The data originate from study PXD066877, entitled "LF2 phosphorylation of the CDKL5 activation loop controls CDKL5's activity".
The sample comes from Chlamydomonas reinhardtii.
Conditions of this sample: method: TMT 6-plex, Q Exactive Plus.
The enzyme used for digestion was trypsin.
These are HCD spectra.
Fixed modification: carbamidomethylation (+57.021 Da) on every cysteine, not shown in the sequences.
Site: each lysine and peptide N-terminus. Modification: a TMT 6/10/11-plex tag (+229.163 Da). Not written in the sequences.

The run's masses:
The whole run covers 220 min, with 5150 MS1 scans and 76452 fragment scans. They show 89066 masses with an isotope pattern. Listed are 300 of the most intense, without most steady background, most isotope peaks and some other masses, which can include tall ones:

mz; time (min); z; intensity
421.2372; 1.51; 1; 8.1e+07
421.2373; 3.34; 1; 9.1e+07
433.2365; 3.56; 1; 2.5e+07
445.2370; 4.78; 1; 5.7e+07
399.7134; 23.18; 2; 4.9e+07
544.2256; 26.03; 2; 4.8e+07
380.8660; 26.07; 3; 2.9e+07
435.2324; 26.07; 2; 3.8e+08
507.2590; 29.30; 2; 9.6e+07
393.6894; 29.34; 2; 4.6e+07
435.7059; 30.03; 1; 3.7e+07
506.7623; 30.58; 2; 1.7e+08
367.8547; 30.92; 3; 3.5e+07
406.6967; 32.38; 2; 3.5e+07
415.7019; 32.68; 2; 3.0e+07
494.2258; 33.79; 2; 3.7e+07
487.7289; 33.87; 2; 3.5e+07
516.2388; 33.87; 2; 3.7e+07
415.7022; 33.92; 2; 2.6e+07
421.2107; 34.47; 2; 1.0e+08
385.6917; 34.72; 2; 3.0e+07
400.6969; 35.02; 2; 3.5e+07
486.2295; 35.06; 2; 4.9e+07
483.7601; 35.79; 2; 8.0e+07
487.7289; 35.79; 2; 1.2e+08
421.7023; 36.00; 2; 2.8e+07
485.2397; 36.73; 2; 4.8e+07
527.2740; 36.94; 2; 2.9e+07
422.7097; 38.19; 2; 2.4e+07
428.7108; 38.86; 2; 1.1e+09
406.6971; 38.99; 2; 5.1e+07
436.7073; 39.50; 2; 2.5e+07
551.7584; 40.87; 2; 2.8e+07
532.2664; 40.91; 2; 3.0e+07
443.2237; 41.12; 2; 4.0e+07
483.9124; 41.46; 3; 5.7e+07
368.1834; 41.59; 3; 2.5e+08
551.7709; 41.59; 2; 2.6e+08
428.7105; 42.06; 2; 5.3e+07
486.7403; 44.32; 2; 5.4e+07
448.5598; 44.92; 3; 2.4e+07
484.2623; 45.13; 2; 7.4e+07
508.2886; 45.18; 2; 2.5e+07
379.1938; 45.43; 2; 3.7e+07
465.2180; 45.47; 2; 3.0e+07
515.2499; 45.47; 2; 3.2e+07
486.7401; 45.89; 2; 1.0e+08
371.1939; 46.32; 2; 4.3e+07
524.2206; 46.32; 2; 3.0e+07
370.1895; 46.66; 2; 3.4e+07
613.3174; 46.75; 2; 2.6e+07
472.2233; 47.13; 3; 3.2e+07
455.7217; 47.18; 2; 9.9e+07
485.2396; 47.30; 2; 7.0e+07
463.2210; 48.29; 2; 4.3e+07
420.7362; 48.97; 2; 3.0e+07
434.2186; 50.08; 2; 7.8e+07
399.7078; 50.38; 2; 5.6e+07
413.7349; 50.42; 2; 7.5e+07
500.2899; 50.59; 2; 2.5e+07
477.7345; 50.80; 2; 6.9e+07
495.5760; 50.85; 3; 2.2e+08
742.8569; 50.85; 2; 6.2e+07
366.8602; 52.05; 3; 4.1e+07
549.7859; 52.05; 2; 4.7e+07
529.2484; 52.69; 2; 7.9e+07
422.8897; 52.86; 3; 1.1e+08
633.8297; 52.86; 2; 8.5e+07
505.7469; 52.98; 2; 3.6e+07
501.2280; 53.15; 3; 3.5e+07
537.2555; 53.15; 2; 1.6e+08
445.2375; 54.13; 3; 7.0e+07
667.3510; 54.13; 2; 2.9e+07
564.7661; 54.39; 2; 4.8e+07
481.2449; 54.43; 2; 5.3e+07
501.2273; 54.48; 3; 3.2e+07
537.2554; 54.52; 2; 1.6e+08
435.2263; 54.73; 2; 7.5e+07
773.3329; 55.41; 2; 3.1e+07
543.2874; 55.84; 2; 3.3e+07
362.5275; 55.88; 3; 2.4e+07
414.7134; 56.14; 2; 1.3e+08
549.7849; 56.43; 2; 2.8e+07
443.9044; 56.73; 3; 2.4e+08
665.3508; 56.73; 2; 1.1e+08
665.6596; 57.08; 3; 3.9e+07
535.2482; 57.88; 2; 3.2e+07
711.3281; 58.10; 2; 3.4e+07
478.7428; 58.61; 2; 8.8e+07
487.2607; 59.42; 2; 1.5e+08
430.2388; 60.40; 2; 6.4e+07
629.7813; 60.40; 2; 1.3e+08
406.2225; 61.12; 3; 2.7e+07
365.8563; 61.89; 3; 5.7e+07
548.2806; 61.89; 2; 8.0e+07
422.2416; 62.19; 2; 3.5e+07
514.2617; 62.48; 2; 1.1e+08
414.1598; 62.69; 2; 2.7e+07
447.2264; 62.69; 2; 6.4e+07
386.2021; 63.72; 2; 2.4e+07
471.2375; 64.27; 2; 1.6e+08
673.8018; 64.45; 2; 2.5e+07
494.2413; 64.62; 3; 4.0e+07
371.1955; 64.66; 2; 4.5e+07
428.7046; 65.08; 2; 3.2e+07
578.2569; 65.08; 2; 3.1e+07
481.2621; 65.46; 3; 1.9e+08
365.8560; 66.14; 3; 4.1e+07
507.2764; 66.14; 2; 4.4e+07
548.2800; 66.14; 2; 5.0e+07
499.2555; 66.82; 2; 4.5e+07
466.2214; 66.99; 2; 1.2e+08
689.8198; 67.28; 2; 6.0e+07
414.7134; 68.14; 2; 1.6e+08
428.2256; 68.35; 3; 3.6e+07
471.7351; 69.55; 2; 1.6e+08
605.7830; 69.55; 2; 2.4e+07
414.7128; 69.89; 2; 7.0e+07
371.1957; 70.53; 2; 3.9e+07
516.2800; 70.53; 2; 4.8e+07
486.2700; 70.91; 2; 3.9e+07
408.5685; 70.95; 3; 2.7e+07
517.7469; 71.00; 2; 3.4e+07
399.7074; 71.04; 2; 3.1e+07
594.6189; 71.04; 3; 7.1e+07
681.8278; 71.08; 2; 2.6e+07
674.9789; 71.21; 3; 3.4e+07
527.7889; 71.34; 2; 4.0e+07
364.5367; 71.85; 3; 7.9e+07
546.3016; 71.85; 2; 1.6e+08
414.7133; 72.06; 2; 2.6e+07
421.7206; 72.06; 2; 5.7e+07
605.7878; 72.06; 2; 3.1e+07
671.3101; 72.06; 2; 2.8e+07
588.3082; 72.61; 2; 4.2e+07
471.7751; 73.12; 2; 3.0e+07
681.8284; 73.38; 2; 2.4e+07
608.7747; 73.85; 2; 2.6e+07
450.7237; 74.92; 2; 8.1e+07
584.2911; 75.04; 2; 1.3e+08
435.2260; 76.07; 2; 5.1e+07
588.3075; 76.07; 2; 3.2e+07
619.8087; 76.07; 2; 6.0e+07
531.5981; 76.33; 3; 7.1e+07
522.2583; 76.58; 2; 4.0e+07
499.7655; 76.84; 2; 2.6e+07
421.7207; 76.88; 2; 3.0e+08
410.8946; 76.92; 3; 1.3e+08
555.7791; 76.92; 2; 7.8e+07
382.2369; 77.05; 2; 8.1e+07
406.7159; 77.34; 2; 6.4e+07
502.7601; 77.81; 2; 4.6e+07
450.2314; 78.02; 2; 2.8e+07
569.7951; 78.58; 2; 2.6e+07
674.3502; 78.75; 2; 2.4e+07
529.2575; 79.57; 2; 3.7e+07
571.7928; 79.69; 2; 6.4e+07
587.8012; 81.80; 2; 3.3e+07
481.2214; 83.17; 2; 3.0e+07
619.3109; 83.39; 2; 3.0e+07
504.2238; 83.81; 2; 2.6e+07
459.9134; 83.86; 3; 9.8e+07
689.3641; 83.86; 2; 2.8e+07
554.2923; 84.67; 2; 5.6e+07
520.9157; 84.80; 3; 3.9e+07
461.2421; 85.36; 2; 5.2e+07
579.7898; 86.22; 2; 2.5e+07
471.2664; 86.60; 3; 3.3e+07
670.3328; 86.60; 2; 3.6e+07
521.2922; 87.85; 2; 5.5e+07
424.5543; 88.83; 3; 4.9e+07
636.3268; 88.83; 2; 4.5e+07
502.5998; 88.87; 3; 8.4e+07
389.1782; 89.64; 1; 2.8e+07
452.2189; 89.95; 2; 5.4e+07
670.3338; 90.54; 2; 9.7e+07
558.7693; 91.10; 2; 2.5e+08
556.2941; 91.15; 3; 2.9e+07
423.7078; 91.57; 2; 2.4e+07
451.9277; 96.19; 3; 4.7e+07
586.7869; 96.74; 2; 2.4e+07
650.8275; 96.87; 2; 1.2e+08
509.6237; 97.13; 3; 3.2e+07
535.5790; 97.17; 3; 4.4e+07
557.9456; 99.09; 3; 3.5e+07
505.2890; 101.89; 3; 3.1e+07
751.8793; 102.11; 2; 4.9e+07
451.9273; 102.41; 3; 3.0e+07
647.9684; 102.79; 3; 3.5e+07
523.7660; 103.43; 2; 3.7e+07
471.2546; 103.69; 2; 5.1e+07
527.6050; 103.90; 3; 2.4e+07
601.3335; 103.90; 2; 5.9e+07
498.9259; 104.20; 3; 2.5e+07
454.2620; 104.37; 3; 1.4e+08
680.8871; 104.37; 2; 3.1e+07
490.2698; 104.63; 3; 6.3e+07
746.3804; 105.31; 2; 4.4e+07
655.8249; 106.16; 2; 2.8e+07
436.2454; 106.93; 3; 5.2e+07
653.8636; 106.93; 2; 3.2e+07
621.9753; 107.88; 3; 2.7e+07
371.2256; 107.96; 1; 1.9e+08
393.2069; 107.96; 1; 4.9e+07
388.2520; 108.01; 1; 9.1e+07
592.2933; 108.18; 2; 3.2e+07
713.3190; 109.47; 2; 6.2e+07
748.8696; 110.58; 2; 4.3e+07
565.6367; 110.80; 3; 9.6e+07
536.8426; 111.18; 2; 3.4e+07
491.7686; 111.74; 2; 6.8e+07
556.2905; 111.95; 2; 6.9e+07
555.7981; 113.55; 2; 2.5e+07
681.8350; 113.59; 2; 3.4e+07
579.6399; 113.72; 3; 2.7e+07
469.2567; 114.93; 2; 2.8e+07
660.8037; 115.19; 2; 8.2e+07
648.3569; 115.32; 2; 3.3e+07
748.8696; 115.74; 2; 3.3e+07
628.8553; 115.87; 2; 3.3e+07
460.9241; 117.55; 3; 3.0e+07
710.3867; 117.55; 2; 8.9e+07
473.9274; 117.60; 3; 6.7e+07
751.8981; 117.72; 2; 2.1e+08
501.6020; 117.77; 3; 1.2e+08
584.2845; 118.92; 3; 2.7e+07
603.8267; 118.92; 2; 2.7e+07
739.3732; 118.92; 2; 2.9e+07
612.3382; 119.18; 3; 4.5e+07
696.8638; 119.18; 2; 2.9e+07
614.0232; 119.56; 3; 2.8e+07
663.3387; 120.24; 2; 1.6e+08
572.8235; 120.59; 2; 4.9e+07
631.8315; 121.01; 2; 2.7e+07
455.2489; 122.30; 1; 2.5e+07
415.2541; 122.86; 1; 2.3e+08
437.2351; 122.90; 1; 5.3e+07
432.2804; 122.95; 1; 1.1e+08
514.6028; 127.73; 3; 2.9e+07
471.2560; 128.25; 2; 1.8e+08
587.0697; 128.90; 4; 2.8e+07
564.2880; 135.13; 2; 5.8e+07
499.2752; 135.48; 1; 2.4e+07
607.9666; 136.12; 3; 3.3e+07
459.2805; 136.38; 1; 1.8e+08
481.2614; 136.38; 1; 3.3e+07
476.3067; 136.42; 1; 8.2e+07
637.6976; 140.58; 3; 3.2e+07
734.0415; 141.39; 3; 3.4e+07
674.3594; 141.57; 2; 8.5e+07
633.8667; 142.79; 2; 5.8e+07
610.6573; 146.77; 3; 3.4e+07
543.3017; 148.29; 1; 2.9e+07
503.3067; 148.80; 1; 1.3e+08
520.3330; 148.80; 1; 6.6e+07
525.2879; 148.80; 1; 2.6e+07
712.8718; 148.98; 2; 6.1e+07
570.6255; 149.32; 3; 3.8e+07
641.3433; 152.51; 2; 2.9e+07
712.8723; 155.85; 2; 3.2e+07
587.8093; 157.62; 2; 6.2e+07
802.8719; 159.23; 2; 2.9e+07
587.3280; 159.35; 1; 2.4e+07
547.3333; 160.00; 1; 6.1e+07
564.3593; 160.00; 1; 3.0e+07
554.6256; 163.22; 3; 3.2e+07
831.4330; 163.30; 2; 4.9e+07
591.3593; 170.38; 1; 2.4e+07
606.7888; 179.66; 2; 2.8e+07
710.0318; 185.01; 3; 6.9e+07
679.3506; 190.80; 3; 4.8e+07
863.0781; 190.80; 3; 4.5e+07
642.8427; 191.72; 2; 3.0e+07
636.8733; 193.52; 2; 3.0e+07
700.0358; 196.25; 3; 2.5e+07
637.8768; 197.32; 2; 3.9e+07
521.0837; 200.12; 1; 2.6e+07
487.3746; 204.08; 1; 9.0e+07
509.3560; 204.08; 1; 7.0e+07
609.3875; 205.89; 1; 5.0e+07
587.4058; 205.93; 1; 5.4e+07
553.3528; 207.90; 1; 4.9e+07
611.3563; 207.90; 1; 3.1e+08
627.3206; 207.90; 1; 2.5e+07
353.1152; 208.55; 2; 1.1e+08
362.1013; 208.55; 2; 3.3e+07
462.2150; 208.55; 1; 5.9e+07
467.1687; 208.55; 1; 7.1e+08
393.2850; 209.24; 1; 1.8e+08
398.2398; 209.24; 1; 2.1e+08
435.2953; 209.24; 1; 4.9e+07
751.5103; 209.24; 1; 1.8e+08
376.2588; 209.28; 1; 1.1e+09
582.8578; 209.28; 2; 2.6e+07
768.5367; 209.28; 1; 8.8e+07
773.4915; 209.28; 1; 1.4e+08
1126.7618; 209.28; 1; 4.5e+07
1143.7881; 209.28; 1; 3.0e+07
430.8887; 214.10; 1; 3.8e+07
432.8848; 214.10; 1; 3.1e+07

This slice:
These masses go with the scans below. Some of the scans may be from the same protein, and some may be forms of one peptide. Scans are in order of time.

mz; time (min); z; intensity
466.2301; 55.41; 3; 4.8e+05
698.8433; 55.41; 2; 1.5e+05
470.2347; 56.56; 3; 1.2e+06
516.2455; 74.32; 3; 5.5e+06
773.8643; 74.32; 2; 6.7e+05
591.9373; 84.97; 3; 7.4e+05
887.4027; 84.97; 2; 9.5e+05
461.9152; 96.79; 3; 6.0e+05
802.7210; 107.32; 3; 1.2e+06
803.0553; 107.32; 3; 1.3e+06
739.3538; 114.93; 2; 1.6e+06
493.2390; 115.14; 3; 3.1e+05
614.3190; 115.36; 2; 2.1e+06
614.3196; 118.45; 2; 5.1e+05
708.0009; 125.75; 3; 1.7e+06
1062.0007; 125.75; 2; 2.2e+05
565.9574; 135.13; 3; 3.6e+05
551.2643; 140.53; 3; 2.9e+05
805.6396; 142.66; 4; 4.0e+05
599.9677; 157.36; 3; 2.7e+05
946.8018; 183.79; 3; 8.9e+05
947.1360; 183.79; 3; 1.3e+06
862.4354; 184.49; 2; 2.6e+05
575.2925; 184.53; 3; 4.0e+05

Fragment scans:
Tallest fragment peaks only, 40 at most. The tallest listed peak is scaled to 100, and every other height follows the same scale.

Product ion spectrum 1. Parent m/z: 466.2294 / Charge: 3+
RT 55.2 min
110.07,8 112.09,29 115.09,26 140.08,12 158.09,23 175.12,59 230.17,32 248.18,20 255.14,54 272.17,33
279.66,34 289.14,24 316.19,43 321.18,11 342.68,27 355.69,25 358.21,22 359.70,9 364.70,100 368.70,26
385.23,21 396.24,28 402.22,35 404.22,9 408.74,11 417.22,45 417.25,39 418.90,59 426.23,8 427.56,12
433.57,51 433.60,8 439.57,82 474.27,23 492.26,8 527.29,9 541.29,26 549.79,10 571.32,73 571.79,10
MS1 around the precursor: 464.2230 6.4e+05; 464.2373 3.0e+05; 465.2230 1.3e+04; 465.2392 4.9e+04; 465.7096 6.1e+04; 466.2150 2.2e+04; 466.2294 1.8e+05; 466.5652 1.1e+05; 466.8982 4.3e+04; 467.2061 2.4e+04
Assigned peaks: R-NH3 immonium = 112.09 | y1-NH3 = 158.09 | y1 = 175.12 | whole tag = 230.17 | y2-NH3 = 255.14 | y2 = 272.17 | b3^2 = 279.66 | b4-H2O^2 = 321.18 | b5-H3PO4^2 = 364.70 | b2 = 402.22 | p-H3PO4^3 = 433.57 | y4 = 474.27 | b3-NH3 = 541.29 | y5 = 571.32
Ranking:
1. GDRTS[+79.9663]PTTPR (0.70)
2. GDRT[+79.9663]SPTTPR (0.30)

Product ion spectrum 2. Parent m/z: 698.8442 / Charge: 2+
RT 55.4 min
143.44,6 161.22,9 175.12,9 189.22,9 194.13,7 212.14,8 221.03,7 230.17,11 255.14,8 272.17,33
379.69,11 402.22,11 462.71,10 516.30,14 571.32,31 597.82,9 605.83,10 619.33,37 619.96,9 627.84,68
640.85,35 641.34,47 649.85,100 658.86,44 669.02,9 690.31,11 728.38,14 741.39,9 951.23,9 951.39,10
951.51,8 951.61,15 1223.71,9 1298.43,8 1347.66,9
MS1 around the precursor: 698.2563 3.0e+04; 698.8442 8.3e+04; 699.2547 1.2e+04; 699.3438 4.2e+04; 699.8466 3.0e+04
Assigned peaks: y1 = 175.12 | whole tag = 230.17 | y2-NH3 = 255.14 | y2 = 272.17 | b2 = 402.22 | y5 = 571.32 | p-H3PO4^2 = 649.85 | b5-H3PO4 = 728.38 | y7-H3PO4 = 741.39
Ranking:
1. GDRTS[+79.9663]PTTPR (0.90)
2. GDRT[+79.9663]SPTTPR (0.05)

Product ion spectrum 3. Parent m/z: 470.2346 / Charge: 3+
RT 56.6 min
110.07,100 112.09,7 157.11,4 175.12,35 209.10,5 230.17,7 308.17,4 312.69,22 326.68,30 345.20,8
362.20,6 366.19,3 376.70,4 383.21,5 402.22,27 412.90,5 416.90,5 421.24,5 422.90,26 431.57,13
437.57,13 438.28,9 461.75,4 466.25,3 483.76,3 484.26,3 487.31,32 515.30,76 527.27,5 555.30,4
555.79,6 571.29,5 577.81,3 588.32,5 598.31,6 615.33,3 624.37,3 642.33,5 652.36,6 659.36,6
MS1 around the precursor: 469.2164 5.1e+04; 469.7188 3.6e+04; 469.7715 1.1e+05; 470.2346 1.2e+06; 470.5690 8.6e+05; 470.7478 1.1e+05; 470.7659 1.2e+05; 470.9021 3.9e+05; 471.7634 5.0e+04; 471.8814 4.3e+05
Assigned peaks: H immonium = 110.07 | R-NH3 immonium = 112.09 | y1-H2O = 157.11 | y1 = 175.12 | internal HA = 209.10 | whole tag = 230.17 | internal GLH = 308.17 | b4^2 = 326.68 | b1 = 345.20 | b5^2 = 362.20 | b2 = 402.22 | p-H3PO4^3 = 437.57 | y9-H3PO4^2 = 483.76 | y9-H3PO4^2 iso1 = 484.26 | a3 = 487.31 | b3 = 515.30 | y5-H3PO4 = 588.32 | a4 = 624.37 | b4 = 652.36 | y6-H3PO4 = 659.36
Ranking:
1. DGLHAS[+79.9663]TSRR (0.35)
2. DGLHAST[+79.9663]SRR (0.30)
3. DGLHASTS[+79.9663]RR (0.30)

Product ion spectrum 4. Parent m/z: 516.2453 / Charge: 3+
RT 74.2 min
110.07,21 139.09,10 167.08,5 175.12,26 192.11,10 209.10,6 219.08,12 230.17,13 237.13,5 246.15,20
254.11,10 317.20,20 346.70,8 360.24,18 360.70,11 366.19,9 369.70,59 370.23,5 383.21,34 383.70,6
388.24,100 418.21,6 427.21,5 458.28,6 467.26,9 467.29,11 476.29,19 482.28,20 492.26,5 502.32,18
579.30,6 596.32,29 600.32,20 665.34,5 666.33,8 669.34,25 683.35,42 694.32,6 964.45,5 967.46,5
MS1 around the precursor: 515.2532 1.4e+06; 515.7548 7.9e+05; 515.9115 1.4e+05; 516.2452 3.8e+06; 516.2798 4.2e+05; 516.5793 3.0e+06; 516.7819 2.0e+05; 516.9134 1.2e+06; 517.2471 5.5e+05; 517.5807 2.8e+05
Assigned peaks: H immonium = 110.07 | y1 = 175.12 | y3^2 = 192.11 | internal HA = 209.10 | whole tag = 230.17 | internal VH = 237.13 | y2 = 246.15 | b1 = 317.20 | a2 = 360.24 | y3-NH3 = 366.19 | b2-H2O = 370.23 | y3 = 383.21 | b2 = 388.24 | y4 = 482.28 | y5-NH3 = 579.30 | y5 = 596.32 | b4 = 600.32 | y6-H2O = 665.34 | y6-NH3 = 666.33 | b5-H3PO4 = 669.34 | y6 = 683.35 | y9-H3PO4 = 964.45 | b8-H3PO4 = 967.46
Ranking:
1. SAPDS[+79.9663]PSNVHAR (0.98)

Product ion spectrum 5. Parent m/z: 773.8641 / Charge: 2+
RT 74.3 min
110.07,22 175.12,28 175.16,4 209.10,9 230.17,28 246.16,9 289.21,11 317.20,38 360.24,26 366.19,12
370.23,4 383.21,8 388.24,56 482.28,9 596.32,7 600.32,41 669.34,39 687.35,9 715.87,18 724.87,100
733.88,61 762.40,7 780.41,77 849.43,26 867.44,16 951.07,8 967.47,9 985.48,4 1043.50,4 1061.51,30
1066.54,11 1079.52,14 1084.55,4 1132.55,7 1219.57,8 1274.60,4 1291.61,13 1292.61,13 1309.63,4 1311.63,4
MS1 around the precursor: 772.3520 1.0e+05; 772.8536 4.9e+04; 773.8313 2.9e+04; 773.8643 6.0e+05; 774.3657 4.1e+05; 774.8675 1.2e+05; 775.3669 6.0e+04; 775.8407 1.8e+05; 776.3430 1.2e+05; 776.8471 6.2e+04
Same neutral mass as scan 4, in a different charge state and at about the same time. The peaks in common include scan 4's b1, b2, b4, y1, y2, y3, y4 and y5.
Assigned peaks: H immonium = 110.07 | y1 = 175.12 | internal HA = 209.10 | whole tag = 230.17 | y2 = 246.16 | a1 = 289.21 | b1 = 317.20 | a2 = 360.24 | y3-NH3 = 366.19 | b2-H2O = 370.23 | y3 = 383.21 | b2 = 388.24 | y4 = 482.28 | y5 = 596.32 | b4 = 600.32 | b5-H3PO4 = 669.34 | p-H3PO4^2 = 724.87 | y7-H2O = 762.40 | y7 = 780.41 | y8-H3PO4 = 849.43 | b8-H3PO4 = 967.47 | y10-H3PO4 = 1061.51 | b9-H3PO4 = 1066.54 | y11-H3PO4 = 1132.55
Ranking:
1. SAPDS[+79.9663]PSNVHAR (0.95)

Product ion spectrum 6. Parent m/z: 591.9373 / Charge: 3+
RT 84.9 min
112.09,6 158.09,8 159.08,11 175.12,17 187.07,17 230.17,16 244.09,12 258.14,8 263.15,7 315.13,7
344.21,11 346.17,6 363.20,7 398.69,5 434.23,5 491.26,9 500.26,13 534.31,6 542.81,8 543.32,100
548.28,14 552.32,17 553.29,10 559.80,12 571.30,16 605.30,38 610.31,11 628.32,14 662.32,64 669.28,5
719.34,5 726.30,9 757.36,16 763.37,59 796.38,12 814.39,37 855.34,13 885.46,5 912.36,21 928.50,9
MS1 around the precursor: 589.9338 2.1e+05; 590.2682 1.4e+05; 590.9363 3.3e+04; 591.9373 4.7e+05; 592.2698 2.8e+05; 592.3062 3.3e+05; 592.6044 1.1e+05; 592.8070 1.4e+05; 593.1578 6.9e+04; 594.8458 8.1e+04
Assigned peaks: R-NH3 immonium = 112.09 | y1-NH3 = 158.09 | internal SA = 159.08 | y1 = 175.12 | internal GE = 187.07 | whole tag = 230.17 | internal GEG = 244.09 | internal GVT = 258.14 | internal AGEG = 315.13 | b1 = 344.21 | y3-NH3 = 346.17 | y3 = 363.20 | y4 = 434.23 | y5 = 491.26 | b3-H3PO4 = 500.26 | y6 = 548.28 | b4-H3PO4 = 571.30 | y7 = 605.30 | b5-H3PO4 = 628.32 | y8 = 662.32 | b4 = 669.28 | b5 = 726.30 | b6-H3PO4 = 757.36 | y9 = 763.37 | b7-H3PO4 = 814.39 | b6 = 855.34 | b7 = 912.36
Ranking:
1. NS[+79.9663]SAGEGVTGGGGATSR (0.60)
2. NSS[+79.9663]AGEGVTGGGGATSR (0.35)

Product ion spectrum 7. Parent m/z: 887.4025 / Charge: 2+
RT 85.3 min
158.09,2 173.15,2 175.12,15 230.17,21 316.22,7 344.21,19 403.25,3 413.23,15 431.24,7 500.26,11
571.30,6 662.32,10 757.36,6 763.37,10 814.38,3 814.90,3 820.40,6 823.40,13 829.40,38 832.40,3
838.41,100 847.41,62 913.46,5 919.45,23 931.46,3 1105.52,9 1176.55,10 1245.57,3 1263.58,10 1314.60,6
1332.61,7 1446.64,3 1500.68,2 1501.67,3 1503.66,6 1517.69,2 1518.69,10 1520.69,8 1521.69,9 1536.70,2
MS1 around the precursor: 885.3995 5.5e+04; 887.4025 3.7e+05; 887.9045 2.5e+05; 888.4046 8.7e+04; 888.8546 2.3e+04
Assigned peaks: y1-NH3 = 158.09 | y1 = 175.12 | whole tag = 230.17 | a1 = 316.22 | b1 = 344.21 | b2-H3PO4 = 413.23 | b3-H3PO4 = 500.26 | b4-H3PO4 = 571.30 | y8 = 662.32 | b6-H3PO4 = 757.36 | y9 = 763.37 | b7-H3PO4 = 814.38 | p-H3PO4^2 = 838.41 | b8-H3PO4 = 913.46 | y11 = 919.45 | y13 = 1105.52 | y14 = 1176.55 | y15-H2O = 1245.57 | y15 = 1263.58 | y16-H3PO4 = 1332.61
Ranking:
1. NS[+79.9663]SAGEGVTGGGGATSR (0.50)
2. NSS[+79.9663]AGEGVTGGGGATSR (0.50)

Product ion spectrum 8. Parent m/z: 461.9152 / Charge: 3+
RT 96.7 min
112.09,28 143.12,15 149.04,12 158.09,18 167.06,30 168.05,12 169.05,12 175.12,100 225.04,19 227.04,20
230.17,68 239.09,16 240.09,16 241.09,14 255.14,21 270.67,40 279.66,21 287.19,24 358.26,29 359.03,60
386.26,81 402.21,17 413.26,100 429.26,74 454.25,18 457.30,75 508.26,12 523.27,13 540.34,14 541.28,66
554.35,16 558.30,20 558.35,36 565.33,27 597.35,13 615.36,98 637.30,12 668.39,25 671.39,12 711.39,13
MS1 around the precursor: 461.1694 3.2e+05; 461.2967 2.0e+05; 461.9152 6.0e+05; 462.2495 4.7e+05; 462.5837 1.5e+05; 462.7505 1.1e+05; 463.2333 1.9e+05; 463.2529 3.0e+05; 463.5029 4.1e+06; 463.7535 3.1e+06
Assigned peaks: R-NH3 immonium = 112.09 | y1-NH3 = 158.09 | y1 = 175.12 | whole tag = 230.17 | y5-H3PO4^2 = 279.66 | b1 = 287.19 | a2 = 358.26 | b2 = 386.26 | p-H3PO4^3 = 429.26 | b3 = 457.30 | b4-H2O = 540.34 | y5-H3PO4 = 558.30 | b4 = 558.35 | b5-H2O = 597.35 | b5 = 615.36 | y6-H3PO4 = 671.39
Ranking:
1. GVATGLS[+79.9663]ASRR (0.55)
2. GVATGLSAS[+79.9663]RR (0.40)

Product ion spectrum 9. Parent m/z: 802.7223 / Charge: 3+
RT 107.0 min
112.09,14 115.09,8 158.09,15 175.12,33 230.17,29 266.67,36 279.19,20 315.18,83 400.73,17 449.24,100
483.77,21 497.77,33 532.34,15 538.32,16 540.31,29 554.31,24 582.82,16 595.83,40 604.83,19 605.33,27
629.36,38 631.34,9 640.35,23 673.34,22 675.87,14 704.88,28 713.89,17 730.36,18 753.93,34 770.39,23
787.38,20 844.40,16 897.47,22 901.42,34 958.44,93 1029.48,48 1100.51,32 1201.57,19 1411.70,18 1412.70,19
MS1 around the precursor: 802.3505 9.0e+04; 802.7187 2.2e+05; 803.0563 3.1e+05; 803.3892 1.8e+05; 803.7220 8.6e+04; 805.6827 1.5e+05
Assigned peaks: R-NH3 immonium = 112.09 | y1-NH3 = 158.09 | y1 = 175.12 | whole tag = 230.17 | b4^2 = 315.18 | b8-H3PO4^2 = 449.24 | b9-H3PO4^2 = 497.77 | b10-H3PO4^2 = 554.31 | b11-H3PO4^2 = 604.83 | b11-H3PO4^2 iso1 = 605.33 | b4 = 629.36 | b12-H3PO4^2 = 640.35 | y9 = 673.34 | b13-H3PO4^2 = 675.87 | y10 = 730.36 | y11 = 787.38 | y12 = 844.40 | b8-H3PO4 = 897.47 | y13 = 901.42 | y14 = 958.44 | y15 = 1029.48 | y16 = 1100.51 | y17 = 1201.57 | y19 = 1411.70 | y19 iso1 = 1412.70
Ranking:
1. GARN[+0.9840]GAAS[+79.9663]PLTAAGGGGGGGGGAAGAR (0.90)

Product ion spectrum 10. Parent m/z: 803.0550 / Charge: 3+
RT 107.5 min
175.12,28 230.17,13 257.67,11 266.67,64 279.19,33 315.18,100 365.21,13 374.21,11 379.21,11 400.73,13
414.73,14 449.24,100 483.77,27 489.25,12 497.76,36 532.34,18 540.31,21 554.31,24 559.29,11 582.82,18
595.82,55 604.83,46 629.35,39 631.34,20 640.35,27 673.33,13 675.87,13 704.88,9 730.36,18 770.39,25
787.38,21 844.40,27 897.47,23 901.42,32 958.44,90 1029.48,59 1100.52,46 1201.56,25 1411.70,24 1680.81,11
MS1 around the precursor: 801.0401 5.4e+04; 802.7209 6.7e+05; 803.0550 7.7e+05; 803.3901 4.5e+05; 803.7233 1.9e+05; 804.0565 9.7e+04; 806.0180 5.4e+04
Assigned peaks: y1 = 175.12 | whole tag = 230.17 | b3^2 = 257.67 | b4^2 = 315.18 | y4 = 374.21 | b6^2 = 379.21 | b7^2 = 414.73 | b8-H3PO4^2 = 449.24 | b9-H3PO4^2 = 497.76 | b10-H3PO4^2 = 554.31 | y7 = 559.29 | b11-H3PO4^2 = 604.83 | b4 = 629.35 | b12-H3PO4^2 = 640.35 | y9 = 673.33 | b13-H3PO4^2 = 675.87 | y10 = 730.36 | y11 = 787.38 | y12 = 844.40 | b8-H3PO4 = 897.47 | y13 = 901.42 | y14 = 958.44 | y15 = 1029.48 | y16 = 1100.52 | y17 = 1201.56 | y19 = 1411.70
Ranking:
1. GARN[+0.9840]GAAS[+79.9663]PLTAAGGGGGGGGGAAGAR isolated at M+1 (0.90)

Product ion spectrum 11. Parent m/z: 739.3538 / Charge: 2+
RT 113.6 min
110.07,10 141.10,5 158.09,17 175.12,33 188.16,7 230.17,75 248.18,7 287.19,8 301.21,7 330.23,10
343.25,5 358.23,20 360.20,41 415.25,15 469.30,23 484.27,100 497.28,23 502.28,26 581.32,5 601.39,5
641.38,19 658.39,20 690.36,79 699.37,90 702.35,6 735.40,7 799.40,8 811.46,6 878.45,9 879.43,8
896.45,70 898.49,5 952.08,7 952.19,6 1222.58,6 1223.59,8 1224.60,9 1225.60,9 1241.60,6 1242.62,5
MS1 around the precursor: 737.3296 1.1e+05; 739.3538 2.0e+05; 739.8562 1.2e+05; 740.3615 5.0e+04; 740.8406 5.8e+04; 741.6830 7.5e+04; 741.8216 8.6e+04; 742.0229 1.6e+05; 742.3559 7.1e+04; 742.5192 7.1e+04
Assigned peaks: y1-NH3 = 158.09 | y1 = 175.12 | whole tag = 230.17 | b1 = 287.19 | a2 = 330.23 | b2 = 358.23 | y3 = 360.20 | b3 = 415.25 | b4-H3PO4 = 484.27 | b5-H3PO4 = 581.32 | p-H3PO4^2 = 690.36 | y7 = 702.35 | b7-H3PO4 = 735.40 | y8 = 799.40 | y9-H2O = 878.45 | y9-NH3 = 879.43 | y9 = 896.45
Ranking:
1. GAGS[+79.9663]PPGLGDNAR (0.99)

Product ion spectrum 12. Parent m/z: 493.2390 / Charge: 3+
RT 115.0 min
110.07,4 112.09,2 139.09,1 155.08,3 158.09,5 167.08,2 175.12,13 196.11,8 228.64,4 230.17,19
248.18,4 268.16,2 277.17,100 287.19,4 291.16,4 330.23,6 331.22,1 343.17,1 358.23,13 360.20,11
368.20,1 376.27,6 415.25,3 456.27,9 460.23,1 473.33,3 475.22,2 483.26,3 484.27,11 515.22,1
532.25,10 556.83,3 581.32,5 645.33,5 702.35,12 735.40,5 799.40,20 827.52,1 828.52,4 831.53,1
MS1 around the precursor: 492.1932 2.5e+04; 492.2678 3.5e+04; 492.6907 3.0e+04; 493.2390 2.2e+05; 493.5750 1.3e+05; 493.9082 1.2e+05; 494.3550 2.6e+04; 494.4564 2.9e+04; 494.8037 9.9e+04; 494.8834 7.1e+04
The same neutral mass as scan 11, in a different charge state. Shared peaks include scan 11's b1, b2, b3, y1, y3, y7 and y8.
Assigned peaks: R-NH3 immonium = 112.09 | internal PG = 155.08 | y1-NH3 = 158.09 | y1 = 175.12 | whole tag = 230.17 | internal PGL = 268.16 | b1 = 287.19 | a2 = 330.23 | y3-NH3 = 343.17 | b2 = 358.23 | y3 = 360.20 | b3 = 415.25 | y4 = 475.22 | b4-H3PO4 = 484.27 | y5-NH3 = 515.22 | y5 = 532.25 | b5-H3PO4 = 581.32 | y6 = 645.33 | y7 = 702.35 | b7-H3PO4 = 735.40 | y8 = 799.40
Ranking:
1. GAGS[+79.9663]PPGLGDNAR (0.99)

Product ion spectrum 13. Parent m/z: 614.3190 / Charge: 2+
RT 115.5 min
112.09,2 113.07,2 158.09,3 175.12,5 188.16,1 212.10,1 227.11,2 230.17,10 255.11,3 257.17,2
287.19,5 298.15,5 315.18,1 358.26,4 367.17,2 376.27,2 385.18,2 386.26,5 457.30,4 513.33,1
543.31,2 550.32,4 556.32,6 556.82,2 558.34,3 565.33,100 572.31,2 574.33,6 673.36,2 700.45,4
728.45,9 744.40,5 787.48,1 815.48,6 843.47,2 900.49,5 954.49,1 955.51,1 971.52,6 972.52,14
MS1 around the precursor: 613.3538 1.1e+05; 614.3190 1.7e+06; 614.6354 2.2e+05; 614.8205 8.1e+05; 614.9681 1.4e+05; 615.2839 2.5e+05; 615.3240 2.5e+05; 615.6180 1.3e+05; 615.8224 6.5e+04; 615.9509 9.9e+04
Assigned peaks: R-NH3 immonium = 112.09 | y1-NH3 = 158.09 | y1 = 175.12 | whole tag = 230.17 | b1 = 287.19 | y3-H3PO4 = 315.18 | a2 = 358.26 | b2 = 386.26 | b3 = 457.30 | b4 = 558.34 | p-H3PO4^2 = 565.33 | y6-H3PO4 = 572.31 | y7-H3PO4 = 673.36 | a6 = 700.45 | b6 = 728.45 | y8-H3PO4 = 744.40 | a7 = 787.48 | b7 = 815.48 | y9-H3PO4 = 843.47
Ranking:
1. GVATGLSAS[+79.9663]R (0.85)
2. GVATGLS[+79.9663]ASR (0.15)

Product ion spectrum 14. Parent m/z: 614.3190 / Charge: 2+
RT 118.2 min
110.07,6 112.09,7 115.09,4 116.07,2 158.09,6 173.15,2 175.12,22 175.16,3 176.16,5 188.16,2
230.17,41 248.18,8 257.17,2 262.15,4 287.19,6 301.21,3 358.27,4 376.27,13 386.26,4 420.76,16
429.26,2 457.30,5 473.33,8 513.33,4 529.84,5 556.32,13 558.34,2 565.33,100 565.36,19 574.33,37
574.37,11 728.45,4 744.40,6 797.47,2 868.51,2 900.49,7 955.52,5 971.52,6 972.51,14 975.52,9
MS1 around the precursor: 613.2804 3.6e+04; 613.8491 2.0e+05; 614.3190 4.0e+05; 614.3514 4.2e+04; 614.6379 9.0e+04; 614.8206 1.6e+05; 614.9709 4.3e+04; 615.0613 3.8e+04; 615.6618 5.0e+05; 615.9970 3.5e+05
The same precursor as scan 13, but 3 min later. A modification may sit on another residue here, which would move the fragments between the two sites. Shared peaks include that scan's b1, b2, b3, b4, b6 and y1.
Assigned peaks: R-NH3 immonium = 112.09 | y1-NH3 = 158.09 | y1 = 175.12 | whole tag = 230.17 | y2 = 262.15 | b1 = 287.19 | a2 = 358.27 | b2 = 386.26 | b3 = 457.30 | b4 = 558.34 | p-H3PO4^2 = 565.33 | b6 = 728.45 | y8-H3PO4 = 744.40 | b7-H3PO4 = 797.47 | b8-H3PO4 = 868.51
Ranking:
1. GVATGLS[+79.9663]ASR (0.98)

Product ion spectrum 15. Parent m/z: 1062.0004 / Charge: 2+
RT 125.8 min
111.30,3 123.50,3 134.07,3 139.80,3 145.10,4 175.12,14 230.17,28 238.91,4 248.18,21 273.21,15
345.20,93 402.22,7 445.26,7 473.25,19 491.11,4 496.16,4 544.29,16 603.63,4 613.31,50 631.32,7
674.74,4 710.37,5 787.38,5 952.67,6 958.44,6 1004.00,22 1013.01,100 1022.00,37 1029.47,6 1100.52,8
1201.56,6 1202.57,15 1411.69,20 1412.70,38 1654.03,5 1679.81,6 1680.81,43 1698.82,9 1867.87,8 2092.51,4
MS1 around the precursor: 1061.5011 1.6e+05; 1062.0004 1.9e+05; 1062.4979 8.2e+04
Assigned peaks: y1 = 175.12 | whole tag = 230.17 | b1 = 345.20 | b2 = 402.22 | b3 = 473.25 | b4 = 544.29 | b5-H3PO4 = 613.31 | b6-H3PO4 = 710.37 | y11 = 787.38 | y14 = 958.44 | y15 = 1029.47 | y16 = 1100.52 | y17 = 1201.56 | y17 iso1 = 1202.57 | y19 = 1411.69 | y19 iso1 = 1412.70 | y23-H3PO4 = 1679.81 | y23-H3PO4 iso1 = 1680.81
Ranking:
1. N[+0.9840]GAAS[+79.9663]PLTAAGGGGGGGGGAAGAR isolated at M+1 (0.90)

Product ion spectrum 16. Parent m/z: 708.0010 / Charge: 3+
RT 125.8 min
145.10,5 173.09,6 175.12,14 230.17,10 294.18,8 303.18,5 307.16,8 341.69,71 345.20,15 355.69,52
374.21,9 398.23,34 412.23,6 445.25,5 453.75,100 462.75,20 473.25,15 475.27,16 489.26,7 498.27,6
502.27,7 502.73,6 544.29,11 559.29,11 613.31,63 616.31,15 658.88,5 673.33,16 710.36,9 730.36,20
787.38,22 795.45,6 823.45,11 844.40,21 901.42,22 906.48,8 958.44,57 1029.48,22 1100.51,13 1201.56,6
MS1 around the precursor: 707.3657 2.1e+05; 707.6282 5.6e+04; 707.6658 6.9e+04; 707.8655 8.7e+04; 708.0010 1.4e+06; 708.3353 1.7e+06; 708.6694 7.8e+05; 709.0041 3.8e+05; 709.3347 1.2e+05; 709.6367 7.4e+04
Against scan 9, this peptide measures about 284.16 Da lighter. Recurring here: scan 9's y10, y11, y12, y13, y14, y15, y16 and y17. Shifted by that mass: scan 9's b4 to 345.20 (b1 here).
Assigned peaks: internal TA-CO = 145.10 | internal TA = 173.09 | y1 = 175.12 | whole tag = 230.17 | y3 = 303.18 | b1 = 345.20 | y4 = 374.21 | y5 = 445.25 | b3 = 473.25 | y6 = 502.27 | b4 = 544.29 | y7 = 559.29 | b5-H3PO4 = 613.31 | y8 = 616.31 | y9 = 673.33 | b6-H3PO4 = 710.36 | y10 = 730.36 | y11 = 787.38 | b7-H3PO4 = 823.45 | y12 = 844.40 | y13 = 901.42 | y14 = 958.44 | y15 = 1029.48 | y16 = 1100.51 | y17 = 1201.56
Ranking:
1. N[+0.9840]GAAS[+79.9663]PLTAAGGGGGGGGGAAGAR (0.90)

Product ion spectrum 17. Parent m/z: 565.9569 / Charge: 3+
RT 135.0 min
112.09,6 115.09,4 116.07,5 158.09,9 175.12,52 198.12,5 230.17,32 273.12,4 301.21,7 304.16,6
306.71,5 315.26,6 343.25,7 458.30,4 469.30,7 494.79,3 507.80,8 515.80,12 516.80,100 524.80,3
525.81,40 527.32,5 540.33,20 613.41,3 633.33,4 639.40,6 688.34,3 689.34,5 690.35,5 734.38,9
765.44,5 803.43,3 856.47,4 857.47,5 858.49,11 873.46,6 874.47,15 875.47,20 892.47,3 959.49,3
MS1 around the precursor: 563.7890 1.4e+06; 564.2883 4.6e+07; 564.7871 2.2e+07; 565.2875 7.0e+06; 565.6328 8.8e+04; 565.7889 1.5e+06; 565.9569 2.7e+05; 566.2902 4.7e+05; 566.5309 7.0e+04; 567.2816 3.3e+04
Assigned peaks: R-NH3 immonium = 112.09 | y1-NH3 = 158.09 | y1 = 175.12 | whole tag = 230.17 | internal QGS = 273.12 | b1 = 301.21 | b3 = 469.30 | b4 = 540.33 | y6 = 633.33 | b5 = 639.40 | y7 = 734.38 | b7-H3PO4 = 765.44 | y10-H3PO4 = 959.49
Ranking:
1. APAAVGS[+79.9663]VTSVQGSR (0.98)

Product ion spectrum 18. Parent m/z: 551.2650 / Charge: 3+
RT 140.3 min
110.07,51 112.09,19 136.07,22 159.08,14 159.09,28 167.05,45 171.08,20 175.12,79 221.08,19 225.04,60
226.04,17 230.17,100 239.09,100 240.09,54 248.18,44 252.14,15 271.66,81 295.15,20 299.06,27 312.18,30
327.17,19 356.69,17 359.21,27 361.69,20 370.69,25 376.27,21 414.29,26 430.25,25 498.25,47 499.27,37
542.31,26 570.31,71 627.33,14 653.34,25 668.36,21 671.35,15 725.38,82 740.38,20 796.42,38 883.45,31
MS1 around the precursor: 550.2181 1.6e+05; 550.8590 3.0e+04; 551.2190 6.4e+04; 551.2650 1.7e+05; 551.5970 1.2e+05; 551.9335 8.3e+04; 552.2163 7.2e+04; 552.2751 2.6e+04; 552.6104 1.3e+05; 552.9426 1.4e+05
Assigned peaks: H immonium = 110.07 | R-NH3 immonium = 112.09 | internal SA = 159.08 | W immonium = 159.09 | y1 = 175.12 | whole tag = 230.17 | y2-NH3 = 295.15 | y2 = 312.18 | b1 = 359.21 | b2 = 430.25 | y3 = 498.25 | b3-H3PO4 = 499.27 | b4-H3PO4 = 570.31 | y5 = 668.36 | b5-H3PO4 = 671.35 | y6 = 725.38 | y7 = 796.42 | y8 = 883.45
Ranking:
1. EAS[+79.9663]ATSAGGLWHR (0.90)
2. EASAT[+79.9663]SAGGLWHR (0.05)

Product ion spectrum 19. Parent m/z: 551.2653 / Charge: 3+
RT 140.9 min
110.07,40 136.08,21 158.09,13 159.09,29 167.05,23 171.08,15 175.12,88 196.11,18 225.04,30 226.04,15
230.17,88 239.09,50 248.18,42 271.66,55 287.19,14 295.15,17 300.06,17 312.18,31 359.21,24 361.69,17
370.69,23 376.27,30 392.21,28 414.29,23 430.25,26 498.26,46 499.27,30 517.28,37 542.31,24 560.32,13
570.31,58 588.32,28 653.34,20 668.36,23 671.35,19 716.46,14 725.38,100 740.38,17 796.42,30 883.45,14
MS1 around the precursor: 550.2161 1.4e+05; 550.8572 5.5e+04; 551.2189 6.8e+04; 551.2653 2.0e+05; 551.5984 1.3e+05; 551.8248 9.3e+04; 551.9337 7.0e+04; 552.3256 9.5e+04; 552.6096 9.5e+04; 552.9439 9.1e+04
Same precursor as scan 18. A modification may sit on another residue here, which would move the fragments between the two sites. Recurring here: scan 18's b2, y1, y2, y3, y5, y6, y7 and y8.
Assigned peaks: H immonium = 110.07 | y1-NH3 = 158.09 | W immonium = 159.09 | y1 = 175.12 | whole tag = 230.17 | y2-NH3 = 295.15 | y2 = 312.18 | b1 = 359.21 | b2 = 430.25 | y3 = 498.26 | b3-H2O = 499.27 | b3 = 517.28 | a4 = 560.32 | b4-H2O = 570.31 | b4 = 588.32 | y5 = 668.36 | b5-H3PO4 = 671.35 | y6 = 725.38 | y7 = 796.42 | y8 = 883.45
Ranking:
1. EASAT[+79.9663]SAGGLWHR (0.75)
2. EASATS[+79.9663]AGGLWHR (0.20)

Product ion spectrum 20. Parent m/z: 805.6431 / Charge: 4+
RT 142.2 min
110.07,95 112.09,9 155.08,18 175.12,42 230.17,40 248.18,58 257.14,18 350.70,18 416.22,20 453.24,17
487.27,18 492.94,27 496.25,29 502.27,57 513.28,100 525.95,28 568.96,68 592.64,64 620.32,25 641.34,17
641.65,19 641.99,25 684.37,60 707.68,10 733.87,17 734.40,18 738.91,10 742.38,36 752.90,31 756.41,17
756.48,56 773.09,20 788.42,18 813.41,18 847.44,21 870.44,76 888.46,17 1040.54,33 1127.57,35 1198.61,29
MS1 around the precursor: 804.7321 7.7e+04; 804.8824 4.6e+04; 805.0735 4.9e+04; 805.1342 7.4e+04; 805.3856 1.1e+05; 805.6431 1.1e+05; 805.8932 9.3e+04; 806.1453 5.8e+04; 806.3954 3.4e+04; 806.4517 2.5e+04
Assigned peaks: H immonium = 110.07 | R-NH3 immonium = 112.09 | internal PG = 155.08 | y1 = 175.12 | whole tag = 230.17 | y5^2 = 257.14 | b5-H3PO4^2 = 350.70 | y4 = 416.22 | b3-H3PO4 = 487.27 | y5-NH3 = 496.25 | y5 = 513.28 | y6 = 641.34 | b11-H3PO4^2 = 684.37 | y7 = 742.38 | b12-H3PO4^2 = 752.90 | b13-H3PO4^2 = 788.42 | y8 = 813.41 | y9 = 870.44 | b15-H3PO4^2 = 888.46 | y11 = 1040.54 | y12 = 1127.57 | y13 = 1198.61
Ranking:
1. T[+79.9663]SSGRLVTPQEHAEAM[+15.9949]ASGLGATQPPGSR isolated at M+1 (0.60)
2. TS[+79.9663]SGRLVTPQEHAEAM[+15.9949]ASGLGATQPPGSR isolated at M+1 (0.20)
3. TSS[+79.9663]GRLVTPQEHAEAM[+15.9949]ASGLGATQPPGSR isolated at M+1 (0.15)

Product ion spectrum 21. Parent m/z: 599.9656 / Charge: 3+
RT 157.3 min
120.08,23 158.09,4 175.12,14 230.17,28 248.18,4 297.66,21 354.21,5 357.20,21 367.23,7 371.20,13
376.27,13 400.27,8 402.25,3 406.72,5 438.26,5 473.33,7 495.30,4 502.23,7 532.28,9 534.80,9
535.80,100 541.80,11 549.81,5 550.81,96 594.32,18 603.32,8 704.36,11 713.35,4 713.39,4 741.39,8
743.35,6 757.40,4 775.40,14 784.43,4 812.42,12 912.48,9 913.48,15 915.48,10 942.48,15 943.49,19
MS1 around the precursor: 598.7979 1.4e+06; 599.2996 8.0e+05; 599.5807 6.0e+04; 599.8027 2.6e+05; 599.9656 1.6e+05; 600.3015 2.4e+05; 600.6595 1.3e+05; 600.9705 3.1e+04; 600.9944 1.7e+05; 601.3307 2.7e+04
Assigned peaks: F immonium = 120.08 | y1-NH3 = 158.09 | y1 = 175.12 | whole tag = 230.17 | b4-H3PO4^2 = 297.66 | b1 = 367.23 | b5-H3PO4^2 = 371.20 | b6-H3PO4^2 = 406.72 | y5 = 532.28 | b4-H3PO4 = 594.32 | y6 = 603.32 | y7 = 704.36 | y8-H2O = 757.40 | y8 = 775.40 | b6-H3PO4 = 812.42
Ranking:
1. HSAS[+79.9663]FALATAANTAR (0.65)
2. HS[+79.9663]ASFALATAANTAR (0.30)

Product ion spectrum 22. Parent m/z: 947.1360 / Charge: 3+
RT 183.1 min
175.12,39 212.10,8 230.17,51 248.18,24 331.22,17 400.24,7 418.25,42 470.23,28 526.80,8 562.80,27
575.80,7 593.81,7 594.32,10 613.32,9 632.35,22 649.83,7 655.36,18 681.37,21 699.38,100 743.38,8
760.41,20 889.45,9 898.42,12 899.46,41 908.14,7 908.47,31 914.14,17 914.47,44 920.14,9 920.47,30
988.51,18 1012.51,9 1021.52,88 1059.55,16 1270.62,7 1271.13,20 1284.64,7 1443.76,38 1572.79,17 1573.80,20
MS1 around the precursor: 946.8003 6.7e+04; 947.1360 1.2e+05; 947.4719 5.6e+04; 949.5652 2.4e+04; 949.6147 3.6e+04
Assigned peaks: y1 = 175.12 | internal PN = 212.10 | whole tag = 230.17 | b1 = 331.22 | b2-H2O = 400.24 | b2 = 418.25 | internal PRTD = 470.23 | y5 = 632.35 | b5-H3PO4 = 699.38 | y6-NH3 = 743.38 | y6 = 760.41 | y7 = 889.45 | p-H3PO4^3 = 914.14 | p-H3PO4^3 iso1 = 914.47 | y8 = 988.51 | y18-H2O^2 = 1012.51 | y18^2 = 1021.52 | y9 = 1059.55 | y13 = 1443.76 | y14 = 1572.79 | y14 iso1 = 1573.80
Ranking:
1. TSPTT[+79.9663]PRTDEPSSLAVEQPNVFR isolated at M+1 (0.95)

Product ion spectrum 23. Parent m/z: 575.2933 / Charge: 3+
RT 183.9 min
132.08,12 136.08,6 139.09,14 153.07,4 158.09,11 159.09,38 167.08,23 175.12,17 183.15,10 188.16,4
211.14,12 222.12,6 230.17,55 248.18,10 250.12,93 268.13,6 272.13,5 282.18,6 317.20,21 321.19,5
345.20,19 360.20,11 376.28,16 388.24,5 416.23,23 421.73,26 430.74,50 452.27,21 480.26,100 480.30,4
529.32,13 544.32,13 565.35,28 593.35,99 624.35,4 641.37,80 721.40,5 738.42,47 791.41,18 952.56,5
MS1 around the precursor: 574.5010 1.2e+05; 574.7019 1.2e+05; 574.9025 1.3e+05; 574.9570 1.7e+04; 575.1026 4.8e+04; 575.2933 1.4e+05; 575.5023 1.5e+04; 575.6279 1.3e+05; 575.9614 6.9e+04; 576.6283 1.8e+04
Assigned peaks: Y immonium = 136.08 | y1-NH3 = 158.09 | y1 = 175.12 | internal PL-CO = 183.15 | internal PL = 211.14 | whole tag = 230.17 | y3-NH3 = 272.13 | internal PLA = 282.18 | b1 = 317.20 | y7^2 = 321.19 | y4 = 360.20 | a2 = 452.27 | b2 = 480.26 | y6 = 544.32 | a3 = 565.35 | b3 = 593.35 | y7-NH3 = 624.35 | y7 = 641.37 | y8-NH3 = 721.40 | y8 = 738.42 | b5-H3PO4 = 791.41
Ranking:
1. SYLES[+79.9663]PPPLAAGGR (0.99)

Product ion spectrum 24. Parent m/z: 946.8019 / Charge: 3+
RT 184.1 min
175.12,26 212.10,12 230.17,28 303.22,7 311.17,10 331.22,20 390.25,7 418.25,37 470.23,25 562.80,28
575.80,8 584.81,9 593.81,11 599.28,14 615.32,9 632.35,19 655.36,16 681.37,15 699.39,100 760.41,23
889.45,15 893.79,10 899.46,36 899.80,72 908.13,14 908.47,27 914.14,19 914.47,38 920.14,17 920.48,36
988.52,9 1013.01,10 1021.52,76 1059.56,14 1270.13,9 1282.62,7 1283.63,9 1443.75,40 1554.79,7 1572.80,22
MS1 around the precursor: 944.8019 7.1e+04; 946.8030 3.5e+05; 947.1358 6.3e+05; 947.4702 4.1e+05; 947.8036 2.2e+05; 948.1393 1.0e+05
Assigned peaks: y1 = 175.12 | internal PN = 212.10 | whole tag = 230.17 | a1 = 303.22 | internal PNV = 311.17 | b1 = 331.22 | a2 = 390.25 | b2 = 418.25 | internal PRTD = 470.23 | b9-H3PO4^2 = 584.81 | internal PRTDE = 599.28 | y5-NH3 = 615.32 | y5 = 632.35 | b5-H3PO4 = 699.39 | y6 = 760.41 | y7 = 889.45 | p-H3PO4^3 = 914.14 | p-H3PO4^3 iso1 = 914.47 | y8 = 988.52 | y18-NH3^2 = 1013.01 | y18^2 = 1021.52 | y9 = 1059.56 | y13 = 1443.75 | y14-H2O = 1554.79 | y14 = 1572.80
Ranking:
1. TSPTT[+79.9663]PRTDEPSSLAVEQPNVFR (0.95)

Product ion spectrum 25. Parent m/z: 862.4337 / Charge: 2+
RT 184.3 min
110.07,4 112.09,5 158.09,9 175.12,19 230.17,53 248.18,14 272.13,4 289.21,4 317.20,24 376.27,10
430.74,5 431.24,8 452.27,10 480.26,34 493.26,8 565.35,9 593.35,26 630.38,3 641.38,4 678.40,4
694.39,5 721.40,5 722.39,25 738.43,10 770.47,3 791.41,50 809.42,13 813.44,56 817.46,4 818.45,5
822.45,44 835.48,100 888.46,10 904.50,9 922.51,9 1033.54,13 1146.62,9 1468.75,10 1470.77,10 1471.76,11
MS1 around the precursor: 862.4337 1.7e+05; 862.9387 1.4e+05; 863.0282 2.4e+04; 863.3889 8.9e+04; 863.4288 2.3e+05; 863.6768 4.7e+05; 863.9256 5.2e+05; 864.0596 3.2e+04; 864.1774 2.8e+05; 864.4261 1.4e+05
Same neutral mass as scan 23, at another charge and at about the same time. The peaks in common include that scan's b1, b2, b3, y1, y7 and y8.
Assigned peaks: R-NH3 immonium = 112.09 | y1-NH3 = 158.09 | y1 = 175.12 | whole tag = 230.17 | y3-NH3 = 272.13 | a1 = 289.21 | b1 = 317.20 | y5 = 431.24 | a2 = 452.27 | b2 = 480.26 | a3 = 565.35 | b3 = 593.35 | y7 = 641.38 | a4 = 694.39 | y8-NH3 = 721.40 | b4 = 722.39 | y8 = 738.43 | b5-H3PO4 = 791.41 | p-H3PO4^2 = 813.44 | y9-NH3 = 818.45 | y9 = 835.48 | b6-H3PO4 = 888.46 | y10-H3PO4 = 904.50 | y11-H3PO4 = 1033.54 | y12-H3PO4 = 1146.62
Ranking:
1. SYLES[+79.9663]PPPLAAGGR (0.99)

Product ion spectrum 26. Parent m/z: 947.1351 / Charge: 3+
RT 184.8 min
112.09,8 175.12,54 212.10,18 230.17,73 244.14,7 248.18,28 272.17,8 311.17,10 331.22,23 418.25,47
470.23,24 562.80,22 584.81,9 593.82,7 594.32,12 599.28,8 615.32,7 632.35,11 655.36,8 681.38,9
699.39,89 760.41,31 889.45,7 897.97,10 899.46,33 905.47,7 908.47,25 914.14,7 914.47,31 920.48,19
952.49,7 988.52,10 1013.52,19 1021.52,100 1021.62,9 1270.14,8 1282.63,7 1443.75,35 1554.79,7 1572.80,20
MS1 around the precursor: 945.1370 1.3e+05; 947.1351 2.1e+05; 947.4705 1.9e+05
Assigned peaks: R-NH3 immonium = 112.09 | y1 = 175.12 | internal PN = 212.10 | whole tag = 230.17 | internal PNV = 311.17 | b1 = 331.22 | b2 = 418.25 | internal PRTD = 470.23 | b9-H3PO4^2 = 584.81 | internal PRTDE = 599.28 | y5-NH3 = 615.32 | y5 = 632.35 | b5-H3PO4 = 699.39 | y6 = 760.41 | y7 = 889.45 | p-H3PO4^3 = 914.14 | p-H3PO4^3 iso1 = 914.47 | y8 = 988.52 | y18^2 = 1021.52 | y13 = 1443.75 | y14-H2O = 1554.79 | y14 = 1572.80
Ranking:
1. TSPTT[+79.9663]PRTDEPSSLAVEQPNVFR isolated at M+1 (0.85)

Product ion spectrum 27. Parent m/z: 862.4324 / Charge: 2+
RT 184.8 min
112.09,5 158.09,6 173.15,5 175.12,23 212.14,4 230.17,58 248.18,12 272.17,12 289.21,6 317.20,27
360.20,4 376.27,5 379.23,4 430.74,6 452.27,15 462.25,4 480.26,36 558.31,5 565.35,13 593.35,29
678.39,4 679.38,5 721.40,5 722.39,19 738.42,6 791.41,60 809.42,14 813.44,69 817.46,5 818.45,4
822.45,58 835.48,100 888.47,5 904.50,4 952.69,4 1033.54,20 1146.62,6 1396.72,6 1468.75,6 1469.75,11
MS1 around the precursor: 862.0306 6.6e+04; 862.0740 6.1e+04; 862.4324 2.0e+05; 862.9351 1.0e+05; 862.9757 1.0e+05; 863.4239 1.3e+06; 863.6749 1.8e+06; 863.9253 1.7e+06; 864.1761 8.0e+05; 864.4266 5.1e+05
Same precursor as scan 25. The peaks in common include scan 25's b1, b2, b3, b4, y1, y8 and y9.
Assigned peaks: R-NH3 immonium = 112.09 | y1-NH3 = 158.09 | y1 = 175.12 | whole tag = 230.17 | a1 = 289.21 | b1 = 317.20 | y4 = 360.20 | internal PPLA = 379.23 | a2 = 452.27 | b2-H2O = 462.25 | b2 = 480.26 | a3 = 565.35 | b3 = 593.35 | y8-NH3 = 721.40 | b4 = 722.39 | y8 = 738.42 | b5-H3PO4 = 791.41 | p-H3PO4^2 = 813.44 | y9-NH3 = 818.45 | y9 = 835.48 | b6-H3PO4 = 888.47 | y10-H3PO4 = 904.50 | y11-H3PO4 = 1033.54 | y12-H3PO4 = 1146.62
Ranking:
1. SYLES[+79.9663]PPPLAAGGR (0.99)

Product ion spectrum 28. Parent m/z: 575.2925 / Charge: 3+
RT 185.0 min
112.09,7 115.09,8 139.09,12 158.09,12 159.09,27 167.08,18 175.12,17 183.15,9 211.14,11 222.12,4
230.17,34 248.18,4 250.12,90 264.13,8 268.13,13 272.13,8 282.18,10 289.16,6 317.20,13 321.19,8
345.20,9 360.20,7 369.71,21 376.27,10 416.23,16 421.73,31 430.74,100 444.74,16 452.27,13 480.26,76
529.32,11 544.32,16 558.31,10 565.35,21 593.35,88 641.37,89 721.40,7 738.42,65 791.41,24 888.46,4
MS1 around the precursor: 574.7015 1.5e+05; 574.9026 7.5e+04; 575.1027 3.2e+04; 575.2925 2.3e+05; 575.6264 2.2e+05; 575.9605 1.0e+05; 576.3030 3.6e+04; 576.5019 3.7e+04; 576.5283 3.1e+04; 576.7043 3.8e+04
Same precursor as scan 23. The peaks in common include scan 23's b2, b3, y1, y4, y6, y7, y7^2 and y8.
Assigned peaks: R-NH3 immonium = 112.09 | y1-NH3 = 158.09 | y1 = 175.12 | internal PL-CO = 183.15 | internal PL = 211.14 | whole tag = 230.17 | y3-NH3 = 272.13 | internal PLA = 282.18 | y3 = 289.16 | b1 = 317.20 | y7^2 = 321.19 | y4 = 360.20 | y8^2 = 369.71 | a2 = 452.27 | b2 = 480.26 | y6 = 544.32 | a3 = 565.35 | b3 = 593.35 | y7 = 641.37 | y8-NH3 = 721.40 | y8 = 738.42 | b5-H3PO4 = 791.41 | b6-H3PO4 = 888.46
Ranking:
1. SYLES[+79.9663]PPPLAAGGR (0.99)

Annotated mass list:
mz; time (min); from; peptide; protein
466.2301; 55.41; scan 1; GDRTS[+79.9663]PTTPR (site uncertain); Uncharacterized protein (A0A2K3DXS8)
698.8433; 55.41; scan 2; GDRTS[+79.9663]PTTPR (site uncertain); Uncharacterized protein (A0A2K3DXS8)
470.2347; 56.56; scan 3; DGLHAS[+79.9663]TSRR (site uncertain); Uncharacterized protein (A0A2K3DXS8)
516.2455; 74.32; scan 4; SAPDS[+79.9663]PSNVHAR; Uncharacterized protein (A0A2K3DXS8)
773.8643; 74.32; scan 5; SAPDS[+79.9663]PSNVHAR; Uncharacterized protein (A0A2K3DXS8)
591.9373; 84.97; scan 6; NS[+79.9663]SAGEGVTGGGGATSR (site uncertain); Uncharacterized protein (A0A2K3DXS8)
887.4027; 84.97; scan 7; NS[+79.9663]SAGEGVTGGGGATSR (site uncertain); Uncharacterized protein (A0A2K3DXS8)
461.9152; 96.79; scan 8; GVATGLS[+79.9663]ASRR (site uncertain); PAS domain-containing protein (A0A2K3D9L6)
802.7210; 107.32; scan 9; GARN[+0.9840]GAAS[+79.9663]PLTAAGGGGGGGGGAAGAR; Uncharacterized protein (A0A2K3DXS8)
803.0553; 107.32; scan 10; GARN[+0.9840]GAAS[+79.9663]PLTAAGGGGGGGGGAAGAR isolated at M+1; Uncharacterized protein (A0A2K3DXS8)
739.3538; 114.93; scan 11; GAGS[+79.9663]PPGLGDNAR; Uncharacterized protein (A0A2K3DXS8)
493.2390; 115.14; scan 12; GAGS[+79.9663]PPGLGDNAR; Uncharacterized protein (A0A2K3DXS8)
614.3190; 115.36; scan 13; GVATGLSAS[+79.9663]R (site uncertain); PAS domain-containing protein (A0A2K3D9L6)
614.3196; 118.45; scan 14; GVATGLS[+79.9663]ASR; PAS domain-containing protein (A0A2K3D9L6)
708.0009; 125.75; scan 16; N[+0.9840]GAAS[+79.9663]PLTAAGGGGGGGGGAAGAR; Uncharacterized protein (A0A2K3DXS8)
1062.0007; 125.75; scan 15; N[+0.9840]GAAS[+79.9663]PLTAAGGGGGGGGGAAGAR isolated at M+1; Uncharacterized protein (A0A2K3DXS8)
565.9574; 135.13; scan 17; APAAVGS[+79.9663]VTSVQGSR; PAS domain-containing protein (A0A2K3D9L6)
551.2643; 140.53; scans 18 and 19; EAS[+79.9663]ATSAGGLWHR (site uncertain); PAS domain-containing protein (A0A2K3D9L6)
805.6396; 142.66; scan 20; T[+79.9663]SSGRLVTPQEHAEAM[+15.9949]ASGLGATQPPGSR isolated at M+1 (site uncertain); Uncharacterized protein (A0A2K3DXS8)
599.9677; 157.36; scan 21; HSAS[+79.9663]FALATAANTAR (site uncertain); Uncharacterized protein (A0A2K3DXS8)
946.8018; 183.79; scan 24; TSPTT[+79.9663]PRTDEPSSLAVEQPNVFR; Uncharacterized protein (A0A2K3DXS8)
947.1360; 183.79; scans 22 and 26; TSPTT[+79.9663]PRTDEPSSLAVEQPNVFR isolated at M+1; Uncharacterized protein (A0A2K3DXS8)
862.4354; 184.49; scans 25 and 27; SYLES[+79.9663]PPPLAAGGR; PAS domain-containing protein (A0A2K3D9L6)
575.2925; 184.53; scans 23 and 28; SYLES[+79.9663]PPPLAAGGR; PAS domain-containing protein (A0A2K3D9L6)

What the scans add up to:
- Scans 1, 2, 3, 4, 5, 6, 7, 9, 10, 11, 12, 15, 16, 20, 21, 22, 24 and 26: 10 peptides of Uncharacterized protein (CHLRE_03g181100v5, A0A2K3DXS8). These scans cover residues 5-30, 281-309, 428-437, 451-467, 527-566, 591-602 and 677-691 of its 896 residues.
- Scans 8, 13, 14, 17, 18, 19, 23, 25, 27 and 28: 5 peptides of PAS domain-containing protein (CHLRE_10g427850v5, A0A2K3D9L6). These scans cover residues 1638-1652, 2107-2117, 2555-2568 and 2989-3001 of its 3429 residues.